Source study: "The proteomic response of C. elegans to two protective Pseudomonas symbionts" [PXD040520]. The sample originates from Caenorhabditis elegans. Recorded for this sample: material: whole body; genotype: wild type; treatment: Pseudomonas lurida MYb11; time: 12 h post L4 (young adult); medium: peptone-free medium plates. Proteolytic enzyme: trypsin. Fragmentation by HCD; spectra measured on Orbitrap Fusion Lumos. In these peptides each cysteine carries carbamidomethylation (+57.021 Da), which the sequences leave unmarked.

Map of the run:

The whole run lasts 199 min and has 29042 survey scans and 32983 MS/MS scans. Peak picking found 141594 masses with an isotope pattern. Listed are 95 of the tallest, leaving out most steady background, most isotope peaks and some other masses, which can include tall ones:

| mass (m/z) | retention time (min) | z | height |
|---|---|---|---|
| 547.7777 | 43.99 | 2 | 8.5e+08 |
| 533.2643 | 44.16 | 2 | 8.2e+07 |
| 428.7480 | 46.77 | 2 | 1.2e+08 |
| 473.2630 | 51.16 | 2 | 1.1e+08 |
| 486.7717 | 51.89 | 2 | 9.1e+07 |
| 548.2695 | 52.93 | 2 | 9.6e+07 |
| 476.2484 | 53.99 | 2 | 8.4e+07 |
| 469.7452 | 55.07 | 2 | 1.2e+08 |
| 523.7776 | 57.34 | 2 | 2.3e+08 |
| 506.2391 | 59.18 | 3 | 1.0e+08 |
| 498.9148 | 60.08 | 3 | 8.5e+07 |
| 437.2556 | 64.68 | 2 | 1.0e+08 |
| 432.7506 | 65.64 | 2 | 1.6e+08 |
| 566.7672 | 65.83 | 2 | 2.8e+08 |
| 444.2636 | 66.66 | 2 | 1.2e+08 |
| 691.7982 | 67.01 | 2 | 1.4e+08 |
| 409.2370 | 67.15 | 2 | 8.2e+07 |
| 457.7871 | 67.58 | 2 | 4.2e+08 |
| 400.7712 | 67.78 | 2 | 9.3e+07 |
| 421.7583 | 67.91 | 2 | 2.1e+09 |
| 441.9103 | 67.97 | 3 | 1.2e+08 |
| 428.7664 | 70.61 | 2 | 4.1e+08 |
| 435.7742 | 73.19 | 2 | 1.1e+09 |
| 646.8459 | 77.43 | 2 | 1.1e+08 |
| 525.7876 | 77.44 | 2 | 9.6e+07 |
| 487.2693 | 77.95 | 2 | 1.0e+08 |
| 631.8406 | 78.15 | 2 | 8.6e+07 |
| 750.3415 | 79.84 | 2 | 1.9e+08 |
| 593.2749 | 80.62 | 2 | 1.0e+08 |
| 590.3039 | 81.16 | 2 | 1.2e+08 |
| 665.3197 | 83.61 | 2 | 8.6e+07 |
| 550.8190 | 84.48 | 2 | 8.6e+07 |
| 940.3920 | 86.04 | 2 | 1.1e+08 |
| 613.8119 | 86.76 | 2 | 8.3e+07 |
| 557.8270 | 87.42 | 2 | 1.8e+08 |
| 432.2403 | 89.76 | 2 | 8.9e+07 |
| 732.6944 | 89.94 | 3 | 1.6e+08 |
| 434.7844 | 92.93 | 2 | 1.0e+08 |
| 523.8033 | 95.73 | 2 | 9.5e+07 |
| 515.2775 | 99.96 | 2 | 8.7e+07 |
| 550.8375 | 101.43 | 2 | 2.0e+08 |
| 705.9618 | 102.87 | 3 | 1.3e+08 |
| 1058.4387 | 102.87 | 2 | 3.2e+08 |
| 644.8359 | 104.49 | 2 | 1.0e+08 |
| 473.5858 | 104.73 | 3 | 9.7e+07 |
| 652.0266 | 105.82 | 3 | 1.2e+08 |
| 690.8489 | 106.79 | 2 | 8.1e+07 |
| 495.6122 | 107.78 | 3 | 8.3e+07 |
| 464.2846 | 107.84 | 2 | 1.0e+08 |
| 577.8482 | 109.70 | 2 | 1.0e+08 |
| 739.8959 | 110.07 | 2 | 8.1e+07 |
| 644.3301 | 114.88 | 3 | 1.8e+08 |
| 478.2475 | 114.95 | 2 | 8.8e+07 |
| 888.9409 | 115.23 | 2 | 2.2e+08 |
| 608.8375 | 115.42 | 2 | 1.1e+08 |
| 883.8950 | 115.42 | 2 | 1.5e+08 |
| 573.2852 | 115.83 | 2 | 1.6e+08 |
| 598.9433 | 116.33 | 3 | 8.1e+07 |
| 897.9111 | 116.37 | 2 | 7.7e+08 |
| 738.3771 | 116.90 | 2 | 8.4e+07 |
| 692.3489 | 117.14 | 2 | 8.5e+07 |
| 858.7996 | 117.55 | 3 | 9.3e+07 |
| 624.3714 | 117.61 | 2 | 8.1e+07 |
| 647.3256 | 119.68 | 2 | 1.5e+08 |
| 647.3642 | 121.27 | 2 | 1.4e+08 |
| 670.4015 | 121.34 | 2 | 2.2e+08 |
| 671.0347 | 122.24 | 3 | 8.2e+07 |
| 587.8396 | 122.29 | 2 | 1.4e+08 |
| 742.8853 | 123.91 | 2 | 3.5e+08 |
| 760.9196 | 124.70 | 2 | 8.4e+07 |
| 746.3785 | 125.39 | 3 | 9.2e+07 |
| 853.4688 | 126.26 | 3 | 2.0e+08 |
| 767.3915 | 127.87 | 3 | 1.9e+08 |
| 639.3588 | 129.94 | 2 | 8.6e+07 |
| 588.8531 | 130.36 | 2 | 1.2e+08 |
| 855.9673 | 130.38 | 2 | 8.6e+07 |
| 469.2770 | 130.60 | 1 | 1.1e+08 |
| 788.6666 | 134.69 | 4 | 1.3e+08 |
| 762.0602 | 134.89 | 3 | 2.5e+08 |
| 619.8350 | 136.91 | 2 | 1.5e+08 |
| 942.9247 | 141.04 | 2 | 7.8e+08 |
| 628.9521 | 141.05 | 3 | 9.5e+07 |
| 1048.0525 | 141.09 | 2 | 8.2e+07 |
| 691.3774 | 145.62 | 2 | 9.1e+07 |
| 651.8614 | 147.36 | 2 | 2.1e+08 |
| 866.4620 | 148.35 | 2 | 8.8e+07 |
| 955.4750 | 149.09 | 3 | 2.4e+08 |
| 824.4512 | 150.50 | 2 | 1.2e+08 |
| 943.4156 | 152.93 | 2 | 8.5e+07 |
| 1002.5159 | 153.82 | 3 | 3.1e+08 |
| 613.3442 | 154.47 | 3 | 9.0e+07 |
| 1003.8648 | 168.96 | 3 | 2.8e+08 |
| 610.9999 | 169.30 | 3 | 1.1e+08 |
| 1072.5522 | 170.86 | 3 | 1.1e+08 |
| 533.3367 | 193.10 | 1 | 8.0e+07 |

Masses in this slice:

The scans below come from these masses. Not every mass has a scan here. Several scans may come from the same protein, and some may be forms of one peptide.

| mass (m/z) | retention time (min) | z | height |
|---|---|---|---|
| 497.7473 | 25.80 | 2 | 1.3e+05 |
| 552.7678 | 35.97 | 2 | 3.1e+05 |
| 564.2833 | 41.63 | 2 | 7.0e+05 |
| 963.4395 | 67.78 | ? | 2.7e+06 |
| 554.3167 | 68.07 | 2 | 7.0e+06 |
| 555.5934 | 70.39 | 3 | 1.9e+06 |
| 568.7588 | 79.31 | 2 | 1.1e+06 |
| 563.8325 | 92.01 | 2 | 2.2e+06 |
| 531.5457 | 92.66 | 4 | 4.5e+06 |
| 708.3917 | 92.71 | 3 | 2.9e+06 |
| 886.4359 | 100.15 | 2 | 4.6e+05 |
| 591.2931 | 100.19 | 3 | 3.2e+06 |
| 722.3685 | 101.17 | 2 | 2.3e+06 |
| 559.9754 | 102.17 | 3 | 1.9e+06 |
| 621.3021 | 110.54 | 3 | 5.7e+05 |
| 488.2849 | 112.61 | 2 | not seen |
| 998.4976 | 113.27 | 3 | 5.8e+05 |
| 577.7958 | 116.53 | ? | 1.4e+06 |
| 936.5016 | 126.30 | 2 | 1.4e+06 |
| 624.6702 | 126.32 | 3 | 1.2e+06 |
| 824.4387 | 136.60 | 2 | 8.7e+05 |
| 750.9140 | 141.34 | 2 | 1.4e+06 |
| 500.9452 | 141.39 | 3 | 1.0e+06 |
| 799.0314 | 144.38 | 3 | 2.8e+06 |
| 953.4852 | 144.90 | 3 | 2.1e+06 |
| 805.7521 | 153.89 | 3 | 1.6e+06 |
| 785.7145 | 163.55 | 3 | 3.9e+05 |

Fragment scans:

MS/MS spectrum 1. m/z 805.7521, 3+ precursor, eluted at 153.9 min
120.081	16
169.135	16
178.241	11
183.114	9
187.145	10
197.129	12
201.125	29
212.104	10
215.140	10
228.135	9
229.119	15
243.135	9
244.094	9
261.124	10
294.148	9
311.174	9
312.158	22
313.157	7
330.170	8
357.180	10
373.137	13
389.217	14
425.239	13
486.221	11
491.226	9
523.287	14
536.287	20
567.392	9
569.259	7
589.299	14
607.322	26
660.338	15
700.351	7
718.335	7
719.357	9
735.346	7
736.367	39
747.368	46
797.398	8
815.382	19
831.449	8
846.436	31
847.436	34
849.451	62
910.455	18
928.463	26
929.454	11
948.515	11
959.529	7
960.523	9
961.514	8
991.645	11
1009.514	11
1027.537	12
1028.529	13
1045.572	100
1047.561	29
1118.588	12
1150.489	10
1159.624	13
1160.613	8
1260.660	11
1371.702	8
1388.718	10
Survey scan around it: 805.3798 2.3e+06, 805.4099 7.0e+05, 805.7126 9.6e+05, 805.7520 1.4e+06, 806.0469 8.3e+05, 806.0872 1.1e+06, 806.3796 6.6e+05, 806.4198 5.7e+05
Putative IDs:
1. EVTLEDQIVQTNPVLEAFGNAK, 0.99
Ions assigned:
389.217  y4
536.287  y5
607.322  y6
736.367  y7
849.451  y8
948.515  y9
1045.572  y10
523.287  y10^2
1159.624  y11
1260.660  y12
1388.718  y13
229.119  b2
330.170  b3
815.382  b7
928.463  b8
1027.537  b9
831.449  y8-18
1028.529  y10-17
1371.702  y13-17
312.158  b3-18
425.239  b4-18
910.455  b8-18
1009.514  b9-18
201.125  a2
169.135  internal PV-28
187.145  internal TL-28
197.129  internal PV
212.104  internal NP
215.140  internal TL
228.135  internal VQ
243.135  internal LE
244.094  internal DQ
311.174  internal NPV
357.180  internal DQI
373.137  internal EDQ
486.221  internal LEDQ
120.081  imm. F
Probably mixed in: SASEM[Oxidation]VLADDNFASIVSAVEEGR [z=3] - y5 589.299, y6 660.338, y7 747.368, y8 846.436

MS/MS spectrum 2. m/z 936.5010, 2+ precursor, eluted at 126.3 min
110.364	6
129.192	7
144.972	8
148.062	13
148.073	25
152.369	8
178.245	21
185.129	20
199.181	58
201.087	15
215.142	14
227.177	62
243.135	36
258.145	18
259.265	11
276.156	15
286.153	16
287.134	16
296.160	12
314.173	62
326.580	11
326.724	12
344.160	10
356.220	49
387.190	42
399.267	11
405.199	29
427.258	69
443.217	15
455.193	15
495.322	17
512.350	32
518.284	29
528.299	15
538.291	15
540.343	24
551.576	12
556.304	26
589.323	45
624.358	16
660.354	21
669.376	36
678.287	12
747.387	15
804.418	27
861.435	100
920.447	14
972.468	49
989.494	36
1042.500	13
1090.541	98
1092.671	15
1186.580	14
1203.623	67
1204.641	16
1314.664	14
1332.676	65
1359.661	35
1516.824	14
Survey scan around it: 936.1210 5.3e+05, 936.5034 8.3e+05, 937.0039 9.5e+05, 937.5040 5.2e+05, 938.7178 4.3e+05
Putative IDs:
1. LLEALELTQGGSAAIEEK, 0.99
Ions assigned:
276.156  y2
405.199  y3
518.284  y4
589.323  y5
660.354  y6
747.387  y7
804.418  y8
861.435  y9
989.494  y10
1090.541  y11
1203.623  y12
1332.676  y13
227.177  b2
356.220  b3
427.258  b4
540.343  b5
669.376  b6
258.145  y2-18
387.190  y3-18
972.468  y10-17
1186.580  y12-17
1314.664  y13-18
199.181  a2
512.350  a5
185.129  internal AL
201.087  internal EA
215.142  internal LT
243.135  internal LE
287.134  internal TQG
296.160  internal LEA-18
314.173  internal LEA
344.160  internal TQGG
443.217  internal EALE

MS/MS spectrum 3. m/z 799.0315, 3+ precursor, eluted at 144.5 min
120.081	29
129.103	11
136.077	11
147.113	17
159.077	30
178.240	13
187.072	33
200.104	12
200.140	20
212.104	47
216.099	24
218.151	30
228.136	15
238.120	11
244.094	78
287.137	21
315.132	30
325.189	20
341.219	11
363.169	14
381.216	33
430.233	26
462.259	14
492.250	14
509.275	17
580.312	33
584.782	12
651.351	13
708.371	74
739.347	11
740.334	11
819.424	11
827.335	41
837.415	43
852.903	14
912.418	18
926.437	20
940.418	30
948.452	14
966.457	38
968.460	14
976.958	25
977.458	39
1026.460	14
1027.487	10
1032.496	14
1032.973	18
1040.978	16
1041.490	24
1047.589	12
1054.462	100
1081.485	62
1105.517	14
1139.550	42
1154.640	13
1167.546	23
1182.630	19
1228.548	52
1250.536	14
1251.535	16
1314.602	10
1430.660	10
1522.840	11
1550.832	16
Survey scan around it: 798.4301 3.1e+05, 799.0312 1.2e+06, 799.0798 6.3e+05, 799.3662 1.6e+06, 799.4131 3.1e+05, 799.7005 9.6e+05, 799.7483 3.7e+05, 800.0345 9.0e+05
Putative IDs: unknown

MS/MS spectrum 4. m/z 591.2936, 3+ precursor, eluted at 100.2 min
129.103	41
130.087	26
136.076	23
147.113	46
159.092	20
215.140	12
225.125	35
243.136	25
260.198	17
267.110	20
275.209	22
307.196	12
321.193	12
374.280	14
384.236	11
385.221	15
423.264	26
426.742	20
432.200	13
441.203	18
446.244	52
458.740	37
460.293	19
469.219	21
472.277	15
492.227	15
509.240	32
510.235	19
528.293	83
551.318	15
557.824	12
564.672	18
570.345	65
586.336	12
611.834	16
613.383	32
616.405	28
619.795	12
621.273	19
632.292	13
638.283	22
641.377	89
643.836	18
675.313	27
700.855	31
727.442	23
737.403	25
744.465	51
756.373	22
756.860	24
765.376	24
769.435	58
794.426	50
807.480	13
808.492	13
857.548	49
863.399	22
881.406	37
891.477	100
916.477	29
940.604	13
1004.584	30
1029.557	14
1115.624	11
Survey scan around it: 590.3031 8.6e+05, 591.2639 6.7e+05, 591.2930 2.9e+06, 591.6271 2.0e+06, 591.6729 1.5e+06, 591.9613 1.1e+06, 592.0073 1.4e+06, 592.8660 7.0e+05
Putative IDs:
1. [Acetyl]-SLEHEKDPGWQYLK, 0.99
Ions assigned:
147.113  y1
260.198  y2
423.264  y3
551.318  y4
737.403  y5
794.426  y6
891.477  y7
446.244  y7^2
700.855  y11^2
765.376  y12^2
243.136  b2
509.240  b4
638.283  b5
881.406  b7
441.203  b7^2
675.313  b11^2
129.103  y1-18
130.087  y1-17
756.373  y12-18^2
756.860  y12-17^2
225.125  b2-18
863.399  b7-18
432.200  b7-18^2
215.140  a2
267.110  internal EH
469.219  internal PGWQ
510.235  internal HEKD
136.076  imm. Y
159.092  imm. W
Probably mixed in: RVQSGIQM[Oxidation]LQEIVKK [z=3] - y2 275.209, y3 374.280, b3 384.236, b5 528.293, y5 616.405, b6 641.377, y6 744.465, b7 769.435, y7 857.548, b8 916.477, y8 1004.584, b9 1029.557

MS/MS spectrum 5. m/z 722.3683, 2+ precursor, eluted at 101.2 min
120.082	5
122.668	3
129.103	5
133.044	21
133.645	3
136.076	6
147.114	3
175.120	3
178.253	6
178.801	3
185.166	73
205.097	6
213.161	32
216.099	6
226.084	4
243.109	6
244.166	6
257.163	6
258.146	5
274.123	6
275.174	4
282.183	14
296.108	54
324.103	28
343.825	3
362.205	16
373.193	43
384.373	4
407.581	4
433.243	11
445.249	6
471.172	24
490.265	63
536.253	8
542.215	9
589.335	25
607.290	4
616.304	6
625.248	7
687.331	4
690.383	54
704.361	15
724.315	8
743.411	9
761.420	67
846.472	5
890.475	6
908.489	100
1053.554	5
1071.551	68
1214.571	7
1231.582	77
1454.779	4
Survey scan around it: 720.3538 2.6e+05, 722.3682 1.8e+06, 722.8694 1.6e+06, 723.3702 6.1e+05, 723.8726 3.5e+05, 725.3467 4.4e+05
Putative IDs:
1. VICYFATVGASQK, 0.99
Ions assigned:
147.114  y1
275.174  y2
362.205  y3
433.243  y4
490.265  y5
589.335  y6
690.383  y7
761.420  y8
908.489  y9
1071.551  y10
1231.582  y11
213.161  b2
373.193  b3
536.253  b4
129.103  y1-18
257.163  y2-18
258.146  y2-17
743.411  y8-18
890.475  y9-18
607.290  y11-18^2
185.166  a2
216.099  internal SQ
274.123  internal IC
296.108  internal CY-28
324.103  internal CY
471.172  internal CYF
120.082  imm. F
133.044  imm. C(cam)
136.076  imm. Y

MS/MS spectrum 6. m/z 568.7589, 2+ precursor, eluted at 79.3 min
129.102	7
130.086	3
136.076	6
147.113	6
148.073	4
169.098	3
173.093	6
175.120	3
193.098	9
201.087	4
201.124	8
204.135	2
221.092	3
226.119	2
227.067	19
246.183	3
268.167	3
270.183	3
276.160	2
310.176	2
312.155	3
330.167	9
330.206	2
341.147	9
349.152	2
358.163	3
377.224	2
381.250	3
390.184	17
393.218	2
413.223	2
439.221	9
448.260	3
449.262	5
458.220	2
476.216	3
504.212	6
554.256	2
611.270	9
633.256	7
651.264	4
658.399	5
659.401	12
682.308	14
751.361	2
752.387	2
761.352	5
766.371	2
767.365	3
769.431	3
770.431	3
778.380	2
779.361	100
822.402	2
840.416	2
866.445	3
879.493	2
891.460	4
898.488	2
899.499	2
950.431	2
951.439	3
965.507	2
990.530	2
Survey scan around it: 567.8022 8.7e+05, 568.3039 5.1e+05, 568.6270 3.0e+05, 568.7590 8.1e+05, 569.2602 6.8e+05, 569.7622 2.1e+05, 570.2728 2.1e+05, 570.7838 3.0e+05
Putative IDs:
1. [Acetyl]-SDIPAGDYEK, 0.99
Ions assigned:
147.113  y1
276.160  y2
439.221  y3
611.270  y5
682.308  y6
779.361  y7
390.184  y7^2
358.163  b3
129.102  y1-18
130.086  y1-17
761.352  y7-18
227.067  b2-18
330.167  a3
169.098  internal PA
226.119  internal PAG
341.147  internal PAGD
504.212  internal PAGDY
633.256  internal PAGDYE
136.076  imm. Y
Probably mixed in: GYQQPIAMVK [z=2] - b2 221.092, y2 246.183, b3 349.152, y3 377.224, y4 448.260, y6 658.399

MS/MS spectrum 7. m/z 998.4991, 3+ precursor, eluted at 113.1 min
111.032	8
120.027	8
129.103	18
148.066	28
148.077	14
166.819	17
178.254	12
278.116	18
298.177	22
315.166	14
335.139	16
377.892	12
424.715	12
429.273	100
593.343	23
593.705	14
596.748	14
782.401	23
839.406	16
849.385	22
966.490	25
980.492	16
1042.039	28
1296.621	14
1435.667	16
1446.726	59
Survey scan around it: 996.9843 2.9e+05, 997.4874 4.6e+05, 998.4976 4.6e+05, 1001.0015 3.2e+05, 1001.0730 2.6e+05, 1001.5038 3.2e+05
Putative IDs: no peptide assigned

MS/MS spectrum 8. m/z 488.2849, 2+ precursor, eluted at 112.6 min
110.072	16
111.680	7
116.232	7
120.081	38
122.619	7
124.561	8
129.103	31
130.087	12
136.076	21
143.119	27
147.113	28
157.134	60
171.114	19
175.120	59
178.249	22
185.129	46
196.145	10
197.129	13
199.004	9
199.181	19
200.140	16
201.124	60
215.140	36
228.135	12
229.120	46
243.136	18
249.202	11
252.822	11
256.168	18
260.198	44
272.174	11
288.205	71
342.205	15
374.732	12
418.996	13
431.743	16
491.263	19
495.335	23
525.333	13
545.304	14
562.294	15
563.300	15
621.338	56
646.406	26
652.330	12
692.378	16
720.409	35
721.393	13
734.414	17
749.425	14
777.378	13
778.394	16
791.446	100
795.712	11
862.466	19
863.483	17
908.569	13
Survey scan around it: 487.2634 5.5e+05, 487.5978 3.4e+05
Putative IDs:
1. AIAVAFDIR, 0.98
Ions assigned:
175.120  y1
288.205  y2
621.338  y5
720.409  y6
791.446  y7
185.129  b2
256.168  b3
157.134  a2
120.081  imm. F

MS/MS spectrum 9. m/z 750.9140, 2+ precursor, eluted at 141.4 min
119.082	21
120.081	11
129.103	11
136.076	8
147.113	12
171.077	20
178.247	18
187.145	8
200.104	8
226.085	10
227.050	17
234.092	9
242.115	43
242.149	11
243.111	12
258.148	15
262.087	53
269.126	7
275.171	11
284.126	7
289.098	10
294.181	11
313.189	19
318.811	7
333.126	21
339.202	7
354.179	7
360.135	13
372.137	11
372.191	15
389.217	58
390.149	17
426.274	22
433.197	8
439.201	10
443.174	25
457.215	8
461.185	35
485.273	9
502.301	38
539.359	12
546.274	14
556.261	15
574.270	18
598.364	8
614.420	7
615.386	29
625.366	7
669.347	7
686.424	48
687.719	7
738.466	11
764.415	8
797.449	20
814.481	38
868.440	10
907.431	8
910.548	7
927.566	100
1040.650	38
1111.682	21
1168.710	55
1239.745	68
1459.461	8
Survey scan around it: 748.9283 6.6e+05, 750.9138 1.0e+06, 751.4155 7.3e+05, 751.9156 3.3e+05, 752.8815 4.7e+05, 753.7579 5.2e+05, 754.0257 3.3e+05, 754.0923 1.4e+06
Putative IDs:
1. TCAGAILQALINQK, 0.99
Ions assigned:
147.113  y1
275.171  y2
389.217  y3
502.301  y4
615.386  y5
686.424  y6
814.481  y7
927.566  y8
1040.650  y9
1111.682  y10
1168.710  y11
1239.745  y12
262.087  b2
333.126  b3
390.149  b4
461.185  b5
574.270  b6
129.103  y1-18
258.148  y2-17
372.191  y3-17
485.273  y4-17
598.364  y5-17
797.449  y7-17
910.548  y8-17
372.137  b4-18
443.174  b5-18
556.261  b6-18
669.347  b7-18
868.440  b9-18
234.092  a2
546.274  a6
200.104  internal QA
242.149  internal LQ
243.111  internal NQ
289.098  internal CAG
313.189  internal LQA
360.135  internal CAGA
426.274  internal AILQ

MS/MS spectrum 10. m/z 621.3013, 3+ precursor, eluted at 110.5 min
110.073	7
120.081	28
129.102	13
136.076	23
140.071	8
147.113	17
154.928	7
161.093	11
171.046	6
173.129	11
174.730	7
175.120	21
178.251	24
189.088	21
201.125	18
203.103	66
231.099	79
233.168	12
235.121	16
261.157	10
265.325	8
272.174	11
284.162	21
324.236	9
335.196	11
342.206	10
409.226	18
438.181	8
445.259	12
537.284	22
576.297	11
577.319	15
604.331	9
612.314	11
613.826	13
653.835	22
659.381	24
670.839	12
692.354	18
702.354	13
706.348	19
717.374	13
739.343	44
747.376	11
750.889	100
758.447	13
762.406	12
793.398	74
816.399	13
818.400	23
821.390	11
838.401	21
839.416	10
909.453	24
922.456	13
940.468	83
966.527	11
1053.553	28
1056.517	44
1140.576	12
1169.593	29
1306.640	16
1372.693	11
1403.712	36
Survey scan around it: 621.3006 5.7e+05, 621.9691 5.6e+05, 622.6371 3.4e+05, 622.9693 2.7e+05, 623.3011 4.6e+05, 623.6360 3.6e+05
Putative IDs:
1. TEMPPHLFAVSDQAYR, 0.99
Ions assigned:
175.120  y1
409.226  y3
537.284  y4
739.343  y6
838.401  y7
909.453  y8
1056.517  y9
1169.593  y10
1306.640  y11
653.835  y11^2
1403.712  y12
702.354  y12^2
750.889  y13^2
816.399  y14^2
231.099  b2
821.390  y7-17
576.297  y10-18^2
203.103  a2
235.121  internal PH
445.259  internal PPHL
110.073  imm. H
120.081  imm. F
136.076  imm. Y

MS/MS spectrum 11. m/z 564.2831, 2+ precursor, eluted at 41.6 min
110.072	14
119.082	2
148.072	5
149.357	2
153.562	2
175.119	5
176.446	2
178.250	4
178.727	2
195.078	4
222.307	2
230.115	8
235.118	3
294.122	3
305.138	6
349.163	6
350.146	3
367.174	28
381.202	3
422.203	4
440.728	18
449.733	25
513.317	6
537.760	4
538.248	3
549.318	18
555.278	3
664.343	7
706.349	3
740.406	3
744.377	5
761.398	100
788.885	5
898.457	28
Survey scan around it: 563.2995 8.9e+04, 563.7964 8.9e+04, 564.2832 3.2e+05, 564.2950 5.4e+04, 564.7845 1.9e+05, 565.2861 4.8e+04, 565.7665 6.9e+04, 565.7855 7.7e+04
Putative IDs:
1. TQHPDFVQR, 0.99
Ions assigned:
175.119  y1
549.318  y4
664.343  y5
761.398  y6
381.202  y6^2
898.457  y7
449.733  y7^2
230.115  b2
367.174  b3
744.377  y6-17
440.728  y7-18^2
349.163  b3-18
350.146  b3-17
555.278  parent-18^2
235.118  internal HP
110.072  imm. H

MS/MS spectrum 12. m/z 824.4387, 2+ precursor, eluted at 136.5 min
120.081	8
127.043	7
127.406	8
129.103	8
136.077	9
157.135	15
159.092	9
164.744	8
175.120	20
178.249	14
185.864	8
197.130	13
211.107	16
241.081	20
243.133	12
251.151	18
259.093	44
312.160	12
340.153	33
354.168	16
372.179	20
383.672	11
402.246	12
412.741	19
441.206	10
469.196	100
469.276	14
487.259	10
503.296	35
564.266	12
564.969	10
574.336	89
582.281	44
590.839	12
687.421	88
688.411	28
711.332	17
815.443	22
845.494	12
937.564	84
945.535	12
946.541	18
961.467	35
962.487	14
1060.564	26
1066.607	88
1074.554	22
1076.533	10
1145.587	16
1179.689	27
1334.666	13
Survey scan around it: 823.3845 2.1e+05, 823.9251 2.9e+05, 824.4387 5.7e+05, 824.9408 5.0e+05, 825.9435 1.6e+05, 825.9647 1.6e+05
Putative IDs:
1. [Gln->pyro-Glu]-QVEELEIHLATINR, 0.99
Ions assigned:
175.120  y1
402.246  y3
503.296  y4
574.336  y5
687.421  y6
412.741  y7^2
937.564  y8
1066.607  y9
1179.689  y10
211.107  b2
340.153  b3
469.196  b4
582.281  b5
711.332  b6
961.467  b8
1074.554  b9
1145.587  b10
564.266  b5-18
312.160  a3
815.443  parent-18^2
243.133  internal EL
251.151  internal IH
259.093  internal EE
354.168  internal EEL-18
372.179  internal EEL

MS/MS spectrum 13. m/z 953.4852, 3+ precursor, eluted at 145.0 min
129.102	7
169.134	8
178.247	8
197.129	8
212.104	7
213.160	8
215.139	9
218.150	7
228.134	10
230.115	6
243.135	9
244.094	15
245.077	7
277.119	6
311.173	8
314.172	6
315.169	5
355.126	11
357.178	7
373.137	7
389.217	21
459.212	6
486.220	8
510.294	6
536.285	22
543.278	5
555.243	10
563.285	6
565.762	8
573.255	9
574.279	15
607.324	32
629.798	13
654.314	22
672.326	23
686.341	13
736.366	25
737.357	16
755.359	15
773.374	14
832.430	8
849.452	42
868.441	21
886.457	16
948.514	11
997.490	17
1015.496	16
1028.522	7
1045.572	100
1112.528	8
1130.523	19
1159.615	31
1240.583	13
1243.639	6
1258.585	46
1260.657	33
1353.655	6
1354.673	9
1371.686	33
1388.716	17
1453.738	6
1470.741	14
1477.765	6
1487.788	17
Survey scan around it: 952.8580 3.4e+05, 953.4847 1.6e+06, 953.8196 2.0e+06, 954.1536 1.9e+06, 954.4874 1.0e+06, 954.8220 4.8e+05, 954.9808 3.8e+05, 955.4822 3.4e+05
Against scan 1, the neutral mass is about 443.20 Da heavier. The peaks in common include that scan's y6, y7, y8, y9, y10, y11, y12 and y13. Moved by the same mass: that scan's b2 to 672.326 (b6 here), b3 to 773.374 (b7 here), b7 to 1258.585 (b11 here), b8 to 1371.686 (b12 here), b9 to 1470.741 (b13 here).
Putative IDs:
1. EGEKEVTLEDQIVQTNPVLEAFGNAK, 0.99
Ions assigned:
218.150  y2
389.217  y4
536.285  y5
607.324  y6
736.366  y7
849.452  y8
948.514  y9
1045.572  y10
1159.615  y11
1260.657  y12
1388.716  y13
1487.788  y14
573.255  b5
672.326  b6
773.374  b7
886.457  b8
1015.496  b9
1130.523  b10
565.762  b10^2
1258.585  b11
629.798  b11^2
1371.686  b12
686.341  b12^2
1470.741  b13
129.102  y1-18
315.169  y3-17
832.430  y8-17
1243.639  y12-17
555.243  b5-18
654.314  b6-18
755.359  b7-18
868.441  b8-18
997.490  b9-18
1112.528  b10-18
1240.583  b11-18
1353.655  b12-18
169.134  internal PV-28
197.129  internal PV
212.104  internal NP
213.160  internal IV
215.139  internal TL
228.134  internal VQ
230.115  internal QT
243.135  internal LE
244.094  internal DQ
245.077  internal ED
311.173  internal NPV
314.172  internal LEA
355.126  internal EDQ-18
357.178  internal DQI
373.137  internal EDQ
459.212  internal TLED
486.220  internal LEDQ
510.294  internal PVLEA

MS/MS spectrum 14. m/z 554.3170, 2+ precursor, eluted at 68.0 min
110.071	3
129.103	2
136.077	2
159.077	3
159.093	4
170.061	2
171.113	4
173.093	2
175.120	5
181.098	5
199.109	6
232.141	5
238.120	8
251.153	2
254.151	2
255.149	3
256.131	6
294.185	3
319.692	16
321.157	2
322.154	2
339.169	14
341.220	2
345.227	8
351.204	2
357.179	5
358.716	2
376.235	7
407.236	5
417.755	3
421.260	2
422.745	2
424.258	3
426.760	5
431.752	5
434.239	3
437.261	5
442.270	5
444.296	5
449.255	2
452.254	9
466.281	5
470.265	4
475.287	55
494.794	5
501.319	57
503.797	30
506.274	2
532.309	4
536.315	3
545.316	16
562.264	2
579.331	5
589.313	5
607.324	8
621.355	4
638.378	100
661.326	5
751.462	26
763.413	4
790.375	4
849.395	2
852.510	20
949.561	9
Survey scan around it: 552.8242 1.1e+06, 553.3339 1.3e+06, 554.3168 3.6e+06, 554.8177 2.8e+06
Putative IDs:
1. TGPTLHGVIGR, 0.99
Ions assigned:
175.120  y1
232.141  y2
345.227  y3
444.296  y4
501.319  y5
638.378  y6
319.692  y6^2
751.462  y7
376.235  y7^2
852.510  y8
426.760  y8^2
949.561  y9
475.287  y9^2
503.797  y10^2
159.077  b2
256.131  b3
357.179  b4
470.265  b5
607.324  b6
763.413  b8
621.355  y6-17
417.755  y8-18^2
466.281  y9-18^2
494.794  y10-18^2
238.120  b3-18
339.169  b4-18
452.254  b5-18
589.313  b6-18
442.270  a5
579.331  a6
545.316  parent-18^2
171.113  internal IG
181.098  internal PT-18
199.109  internal PT
251.153  internal LH
449.255  internal PTLH
506.274  internal PTLHG
110.071  imm. H

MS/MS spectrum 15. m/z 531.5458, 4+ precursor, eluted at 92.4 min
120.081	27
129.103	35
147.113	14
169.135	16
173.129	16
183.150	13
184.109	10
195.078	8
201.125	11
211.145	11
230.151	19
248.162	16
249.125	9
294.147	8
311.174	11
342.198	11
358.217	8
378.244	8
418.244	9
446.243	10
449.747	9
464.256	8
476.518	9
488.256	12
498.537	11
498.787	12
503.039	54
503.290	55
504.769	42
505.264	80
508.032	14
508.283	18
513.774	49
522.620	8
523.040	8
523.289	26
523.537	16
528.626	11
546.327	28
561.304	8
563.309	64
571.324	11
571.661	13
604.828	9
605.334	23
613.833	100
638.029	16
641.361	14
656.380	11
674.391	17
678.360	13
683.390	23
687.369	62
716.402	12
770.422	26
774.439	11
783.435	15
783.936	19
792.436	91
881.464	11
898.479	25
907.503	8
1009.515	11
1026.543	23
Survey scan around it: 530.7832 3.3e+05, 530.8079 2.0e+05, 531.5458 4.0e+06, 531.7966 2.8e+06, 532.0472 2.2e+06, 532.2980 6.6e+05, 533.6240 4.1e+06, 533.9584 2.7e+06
Putative IDs:
1. NPVTKPLFTVQQSHGGLATK, 0.99
Ions assigned:
147.113  y1
248.162  y2
546.327  y6
683.390  y7
342.198  y7^2
770.422  y8
898.479  y9
449.747  y9^2
1026.543  y10
513.774  y10^2
563.309  y11^2
613.833  y12^2
687.369  y13^2
792.436  y15^2
528.626  y15^3
571.324  y16^3
638.029  y18^3
503.039  y19^4
311.174  b3
129.103  y1-18
230.151  y2-18
881.464  y9-17
1009.515  y10-17
504.769  y10-18^2
505.264  y10-17^2
604.828  y12-18^2
678.360  y13-18^2
783.435  y15-18^2
195.078  b2-17
294.147  b3-17
523.289  b5-17
184.109  a2
173.129  internal VT-28
183.150  internal PL-28
201.125  internal VT
211.145  internal PL
249.125  internal FT
358.217  internal PLF
120.081  imm. F
503.290  y19^4 M+1
571.661  y16^3 M+1
783.936  y15-18^2 M+1

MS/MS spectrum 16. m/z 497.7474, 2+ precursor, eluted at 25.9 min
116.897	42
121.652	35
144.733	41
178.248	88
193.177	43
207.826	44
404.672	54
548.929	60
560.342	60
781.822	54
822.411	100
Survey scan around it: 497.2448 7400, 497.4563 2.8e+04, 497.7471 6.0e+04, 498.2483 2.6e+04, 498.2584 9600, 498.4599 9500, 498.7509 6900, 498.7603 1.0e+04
Putative IDs:
1. ATDM[Oxidation]TLAQK, 0.90
Ions assigned:
560.342  y5
822.411  y7

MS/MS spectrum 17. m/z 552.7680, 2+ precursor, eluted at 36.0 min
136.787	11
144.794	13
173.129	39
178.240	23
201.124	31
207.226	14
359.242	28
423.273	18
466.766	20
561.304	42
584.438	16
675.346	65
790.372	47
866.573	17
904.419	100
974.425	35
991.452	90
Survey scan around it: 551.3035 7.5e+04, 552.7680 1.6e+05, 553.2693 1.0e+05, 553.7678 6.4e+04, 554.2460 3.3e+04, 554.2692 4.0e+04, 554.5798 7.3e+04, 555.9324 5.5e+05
Putative IDs:
1. LSNDNSDLAR, 0.99
Ions assigned:
359.242  y3
561.304  y5
675.346  y6
790.372  y7
904.419  y8
991.452  y9
201.124  b2
974.425  y9-17
173.129  a2

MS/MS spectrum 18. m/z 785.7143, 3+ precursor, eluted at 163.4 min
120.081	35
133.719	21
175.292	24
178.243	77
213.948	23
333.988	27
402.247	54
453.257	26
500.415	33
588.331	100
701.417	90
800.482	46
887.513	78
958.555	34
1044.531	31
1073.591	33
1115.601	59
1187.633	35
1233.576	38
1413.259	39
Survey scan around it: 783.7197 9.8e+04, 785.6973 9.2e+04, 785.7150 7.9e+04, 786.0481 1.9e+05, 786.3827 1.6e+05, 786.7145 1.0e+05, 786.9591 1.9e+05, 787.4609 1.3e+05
Putative IDs:
1. TEDM[Oxidation]SNLTFLNDASVLWNLR, 0.90
Ions assigned:
402.247  y3
588.331  y4
701.417  y5
800.482  y6
887.513  y7
958.555  y8
1073.591  y9
1187.633  y10
120.081  imm. F

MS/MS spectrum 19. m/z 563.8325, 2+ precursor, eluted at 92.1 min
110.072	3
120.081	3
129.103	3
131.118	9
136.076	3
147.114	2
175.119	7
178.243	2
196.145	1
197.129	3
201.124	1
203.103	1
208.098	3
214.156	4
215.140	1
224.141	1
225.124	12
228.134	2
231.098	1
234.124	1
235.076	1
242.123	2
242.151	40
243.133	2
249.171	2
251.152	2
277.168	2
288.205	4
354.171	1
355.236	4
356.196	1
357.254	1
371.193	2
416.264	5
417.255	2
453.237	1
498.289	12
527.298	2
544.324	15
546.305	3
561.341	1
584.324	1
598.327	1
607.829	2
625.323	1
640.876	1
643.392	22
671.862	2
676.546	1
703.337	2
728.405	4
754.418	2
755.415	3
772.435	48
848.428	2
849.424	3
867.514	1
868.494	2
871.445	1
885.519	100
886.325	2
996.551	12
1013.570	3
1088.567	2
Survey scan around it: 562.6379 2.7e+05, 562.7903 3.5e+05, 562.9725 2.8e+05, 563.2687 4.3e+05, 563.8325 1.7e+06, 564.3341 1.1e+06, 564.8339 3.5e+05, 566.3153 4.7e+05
Putative IDs:
1. LQIEVQQIR, 0.99
Ions assigned:
175.119  y1
288.205  y2
416.264  y3
544.324  y4
643.392  y5
772.435  y6
885.519  y7
1013.570  y8
242.151  b2
355.236  b3
527.298  y4-17
754.418  y6-18
755.415  y6-17
867.514  y7-18
868.494  y7-17
996.551  y8-17
498.289  y8-18^2
224.141  b2-18
225.124  b2-17
214.156  a2
215.140  internal IE-28
228.134  internal VQ
243.133  internal IE
356.196  internal VQQ
371.193  internal QIE

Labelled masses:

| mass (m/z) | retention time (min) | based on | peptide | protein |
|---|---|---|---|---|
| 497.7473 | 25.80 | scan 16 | ATDM[Oxidation]TLAQK | myo-1 |
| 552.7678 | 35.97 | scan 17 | LSNDNSDLAR | myo-1 |
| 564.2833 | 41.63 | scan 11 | TQHPDFVQR | myo-1 |
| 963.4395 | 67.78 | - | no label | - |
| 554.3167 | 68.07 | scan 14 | TGPTLHGVIGR | cyc-2.1 |
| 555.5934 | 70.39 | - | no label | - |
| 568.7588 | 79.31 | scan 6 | [Acetyl]-SDIPAGDYEK | cyc-2.1 |
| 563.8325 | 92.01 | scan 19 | LQIEVQQIR | myo-1 |
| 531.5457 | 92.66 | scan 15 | NPVTKPLFTVQQSHGGLATK | trap-4 |
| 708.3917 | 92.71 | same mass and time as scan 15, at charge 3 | NPVTKPLFTVQQSHGGLATK | trap-4 |
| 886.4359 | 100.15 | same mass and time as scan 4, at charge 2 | [Acetyl]-SLEHEKDPGWQYLK | myo-1 |
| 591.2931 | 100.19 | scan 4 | [Acetyl]-SLEHEKDPGWQYLK | myo-1 |
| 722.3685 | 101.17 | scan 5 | VICYFATVGASQK | myo-1 |
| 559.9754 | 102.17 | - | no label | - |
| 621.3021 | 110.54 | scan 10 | TEMPPHLFAVSDQAYR | myo-1 |
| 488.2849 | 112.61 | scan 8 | AIAVAFDIR | hpo-11 |
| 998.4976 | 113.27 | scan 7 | no label | - |
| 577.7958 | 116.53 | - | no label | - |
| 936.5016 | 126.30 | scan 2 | LLEALELTQGGSAAIEEK | myo-1 |
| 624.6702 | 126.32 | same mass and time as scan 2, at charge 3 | LLEALELTQGGSAAIEEK | myo-1 |
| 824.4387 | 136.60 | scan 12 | [Gln->pyro-Glu]-QVEELEIHLATINR | myo-1 |
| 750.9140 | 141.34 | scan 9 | TCAGAILQALINQK | myo-1 |
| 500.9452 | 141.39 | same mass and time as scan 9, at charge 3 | TCAGAILQALINQK | myo-1 |
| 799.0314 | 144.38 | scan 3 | no label | - |
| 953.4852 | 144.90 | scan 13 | EGEKEVTLEDQIVQTNPVLEAFGNAK | myo-1 |
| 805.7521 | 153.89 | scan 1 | EVTLEDQIVQTNPVLEAFGNAK | myo-1 |
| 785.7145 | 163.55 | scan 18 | TEDM[Oxidation]SNLTFLNDASVLWNLR | myo-1 |

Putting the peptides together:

- Scans 1, 2, 4, 5, 9, 10, 11, 12, 13, 16, 17, 18 and 19: 13 peptides of Myosin-1 (myo-1, P02567). These scans cover residues 2-15, 86-105, 147-162, 190-202, 207-232, 542-550, 718-726, 743-756, 894-911, 1287-1310 and 1568-1576 of its 1938 residues.
- Scans 6 and 14: 2 peptides of Cytochrome c 2.1 (cyc-2.1, P19974). These scans cover residues 2-11 and 33-43 of its 111 residues.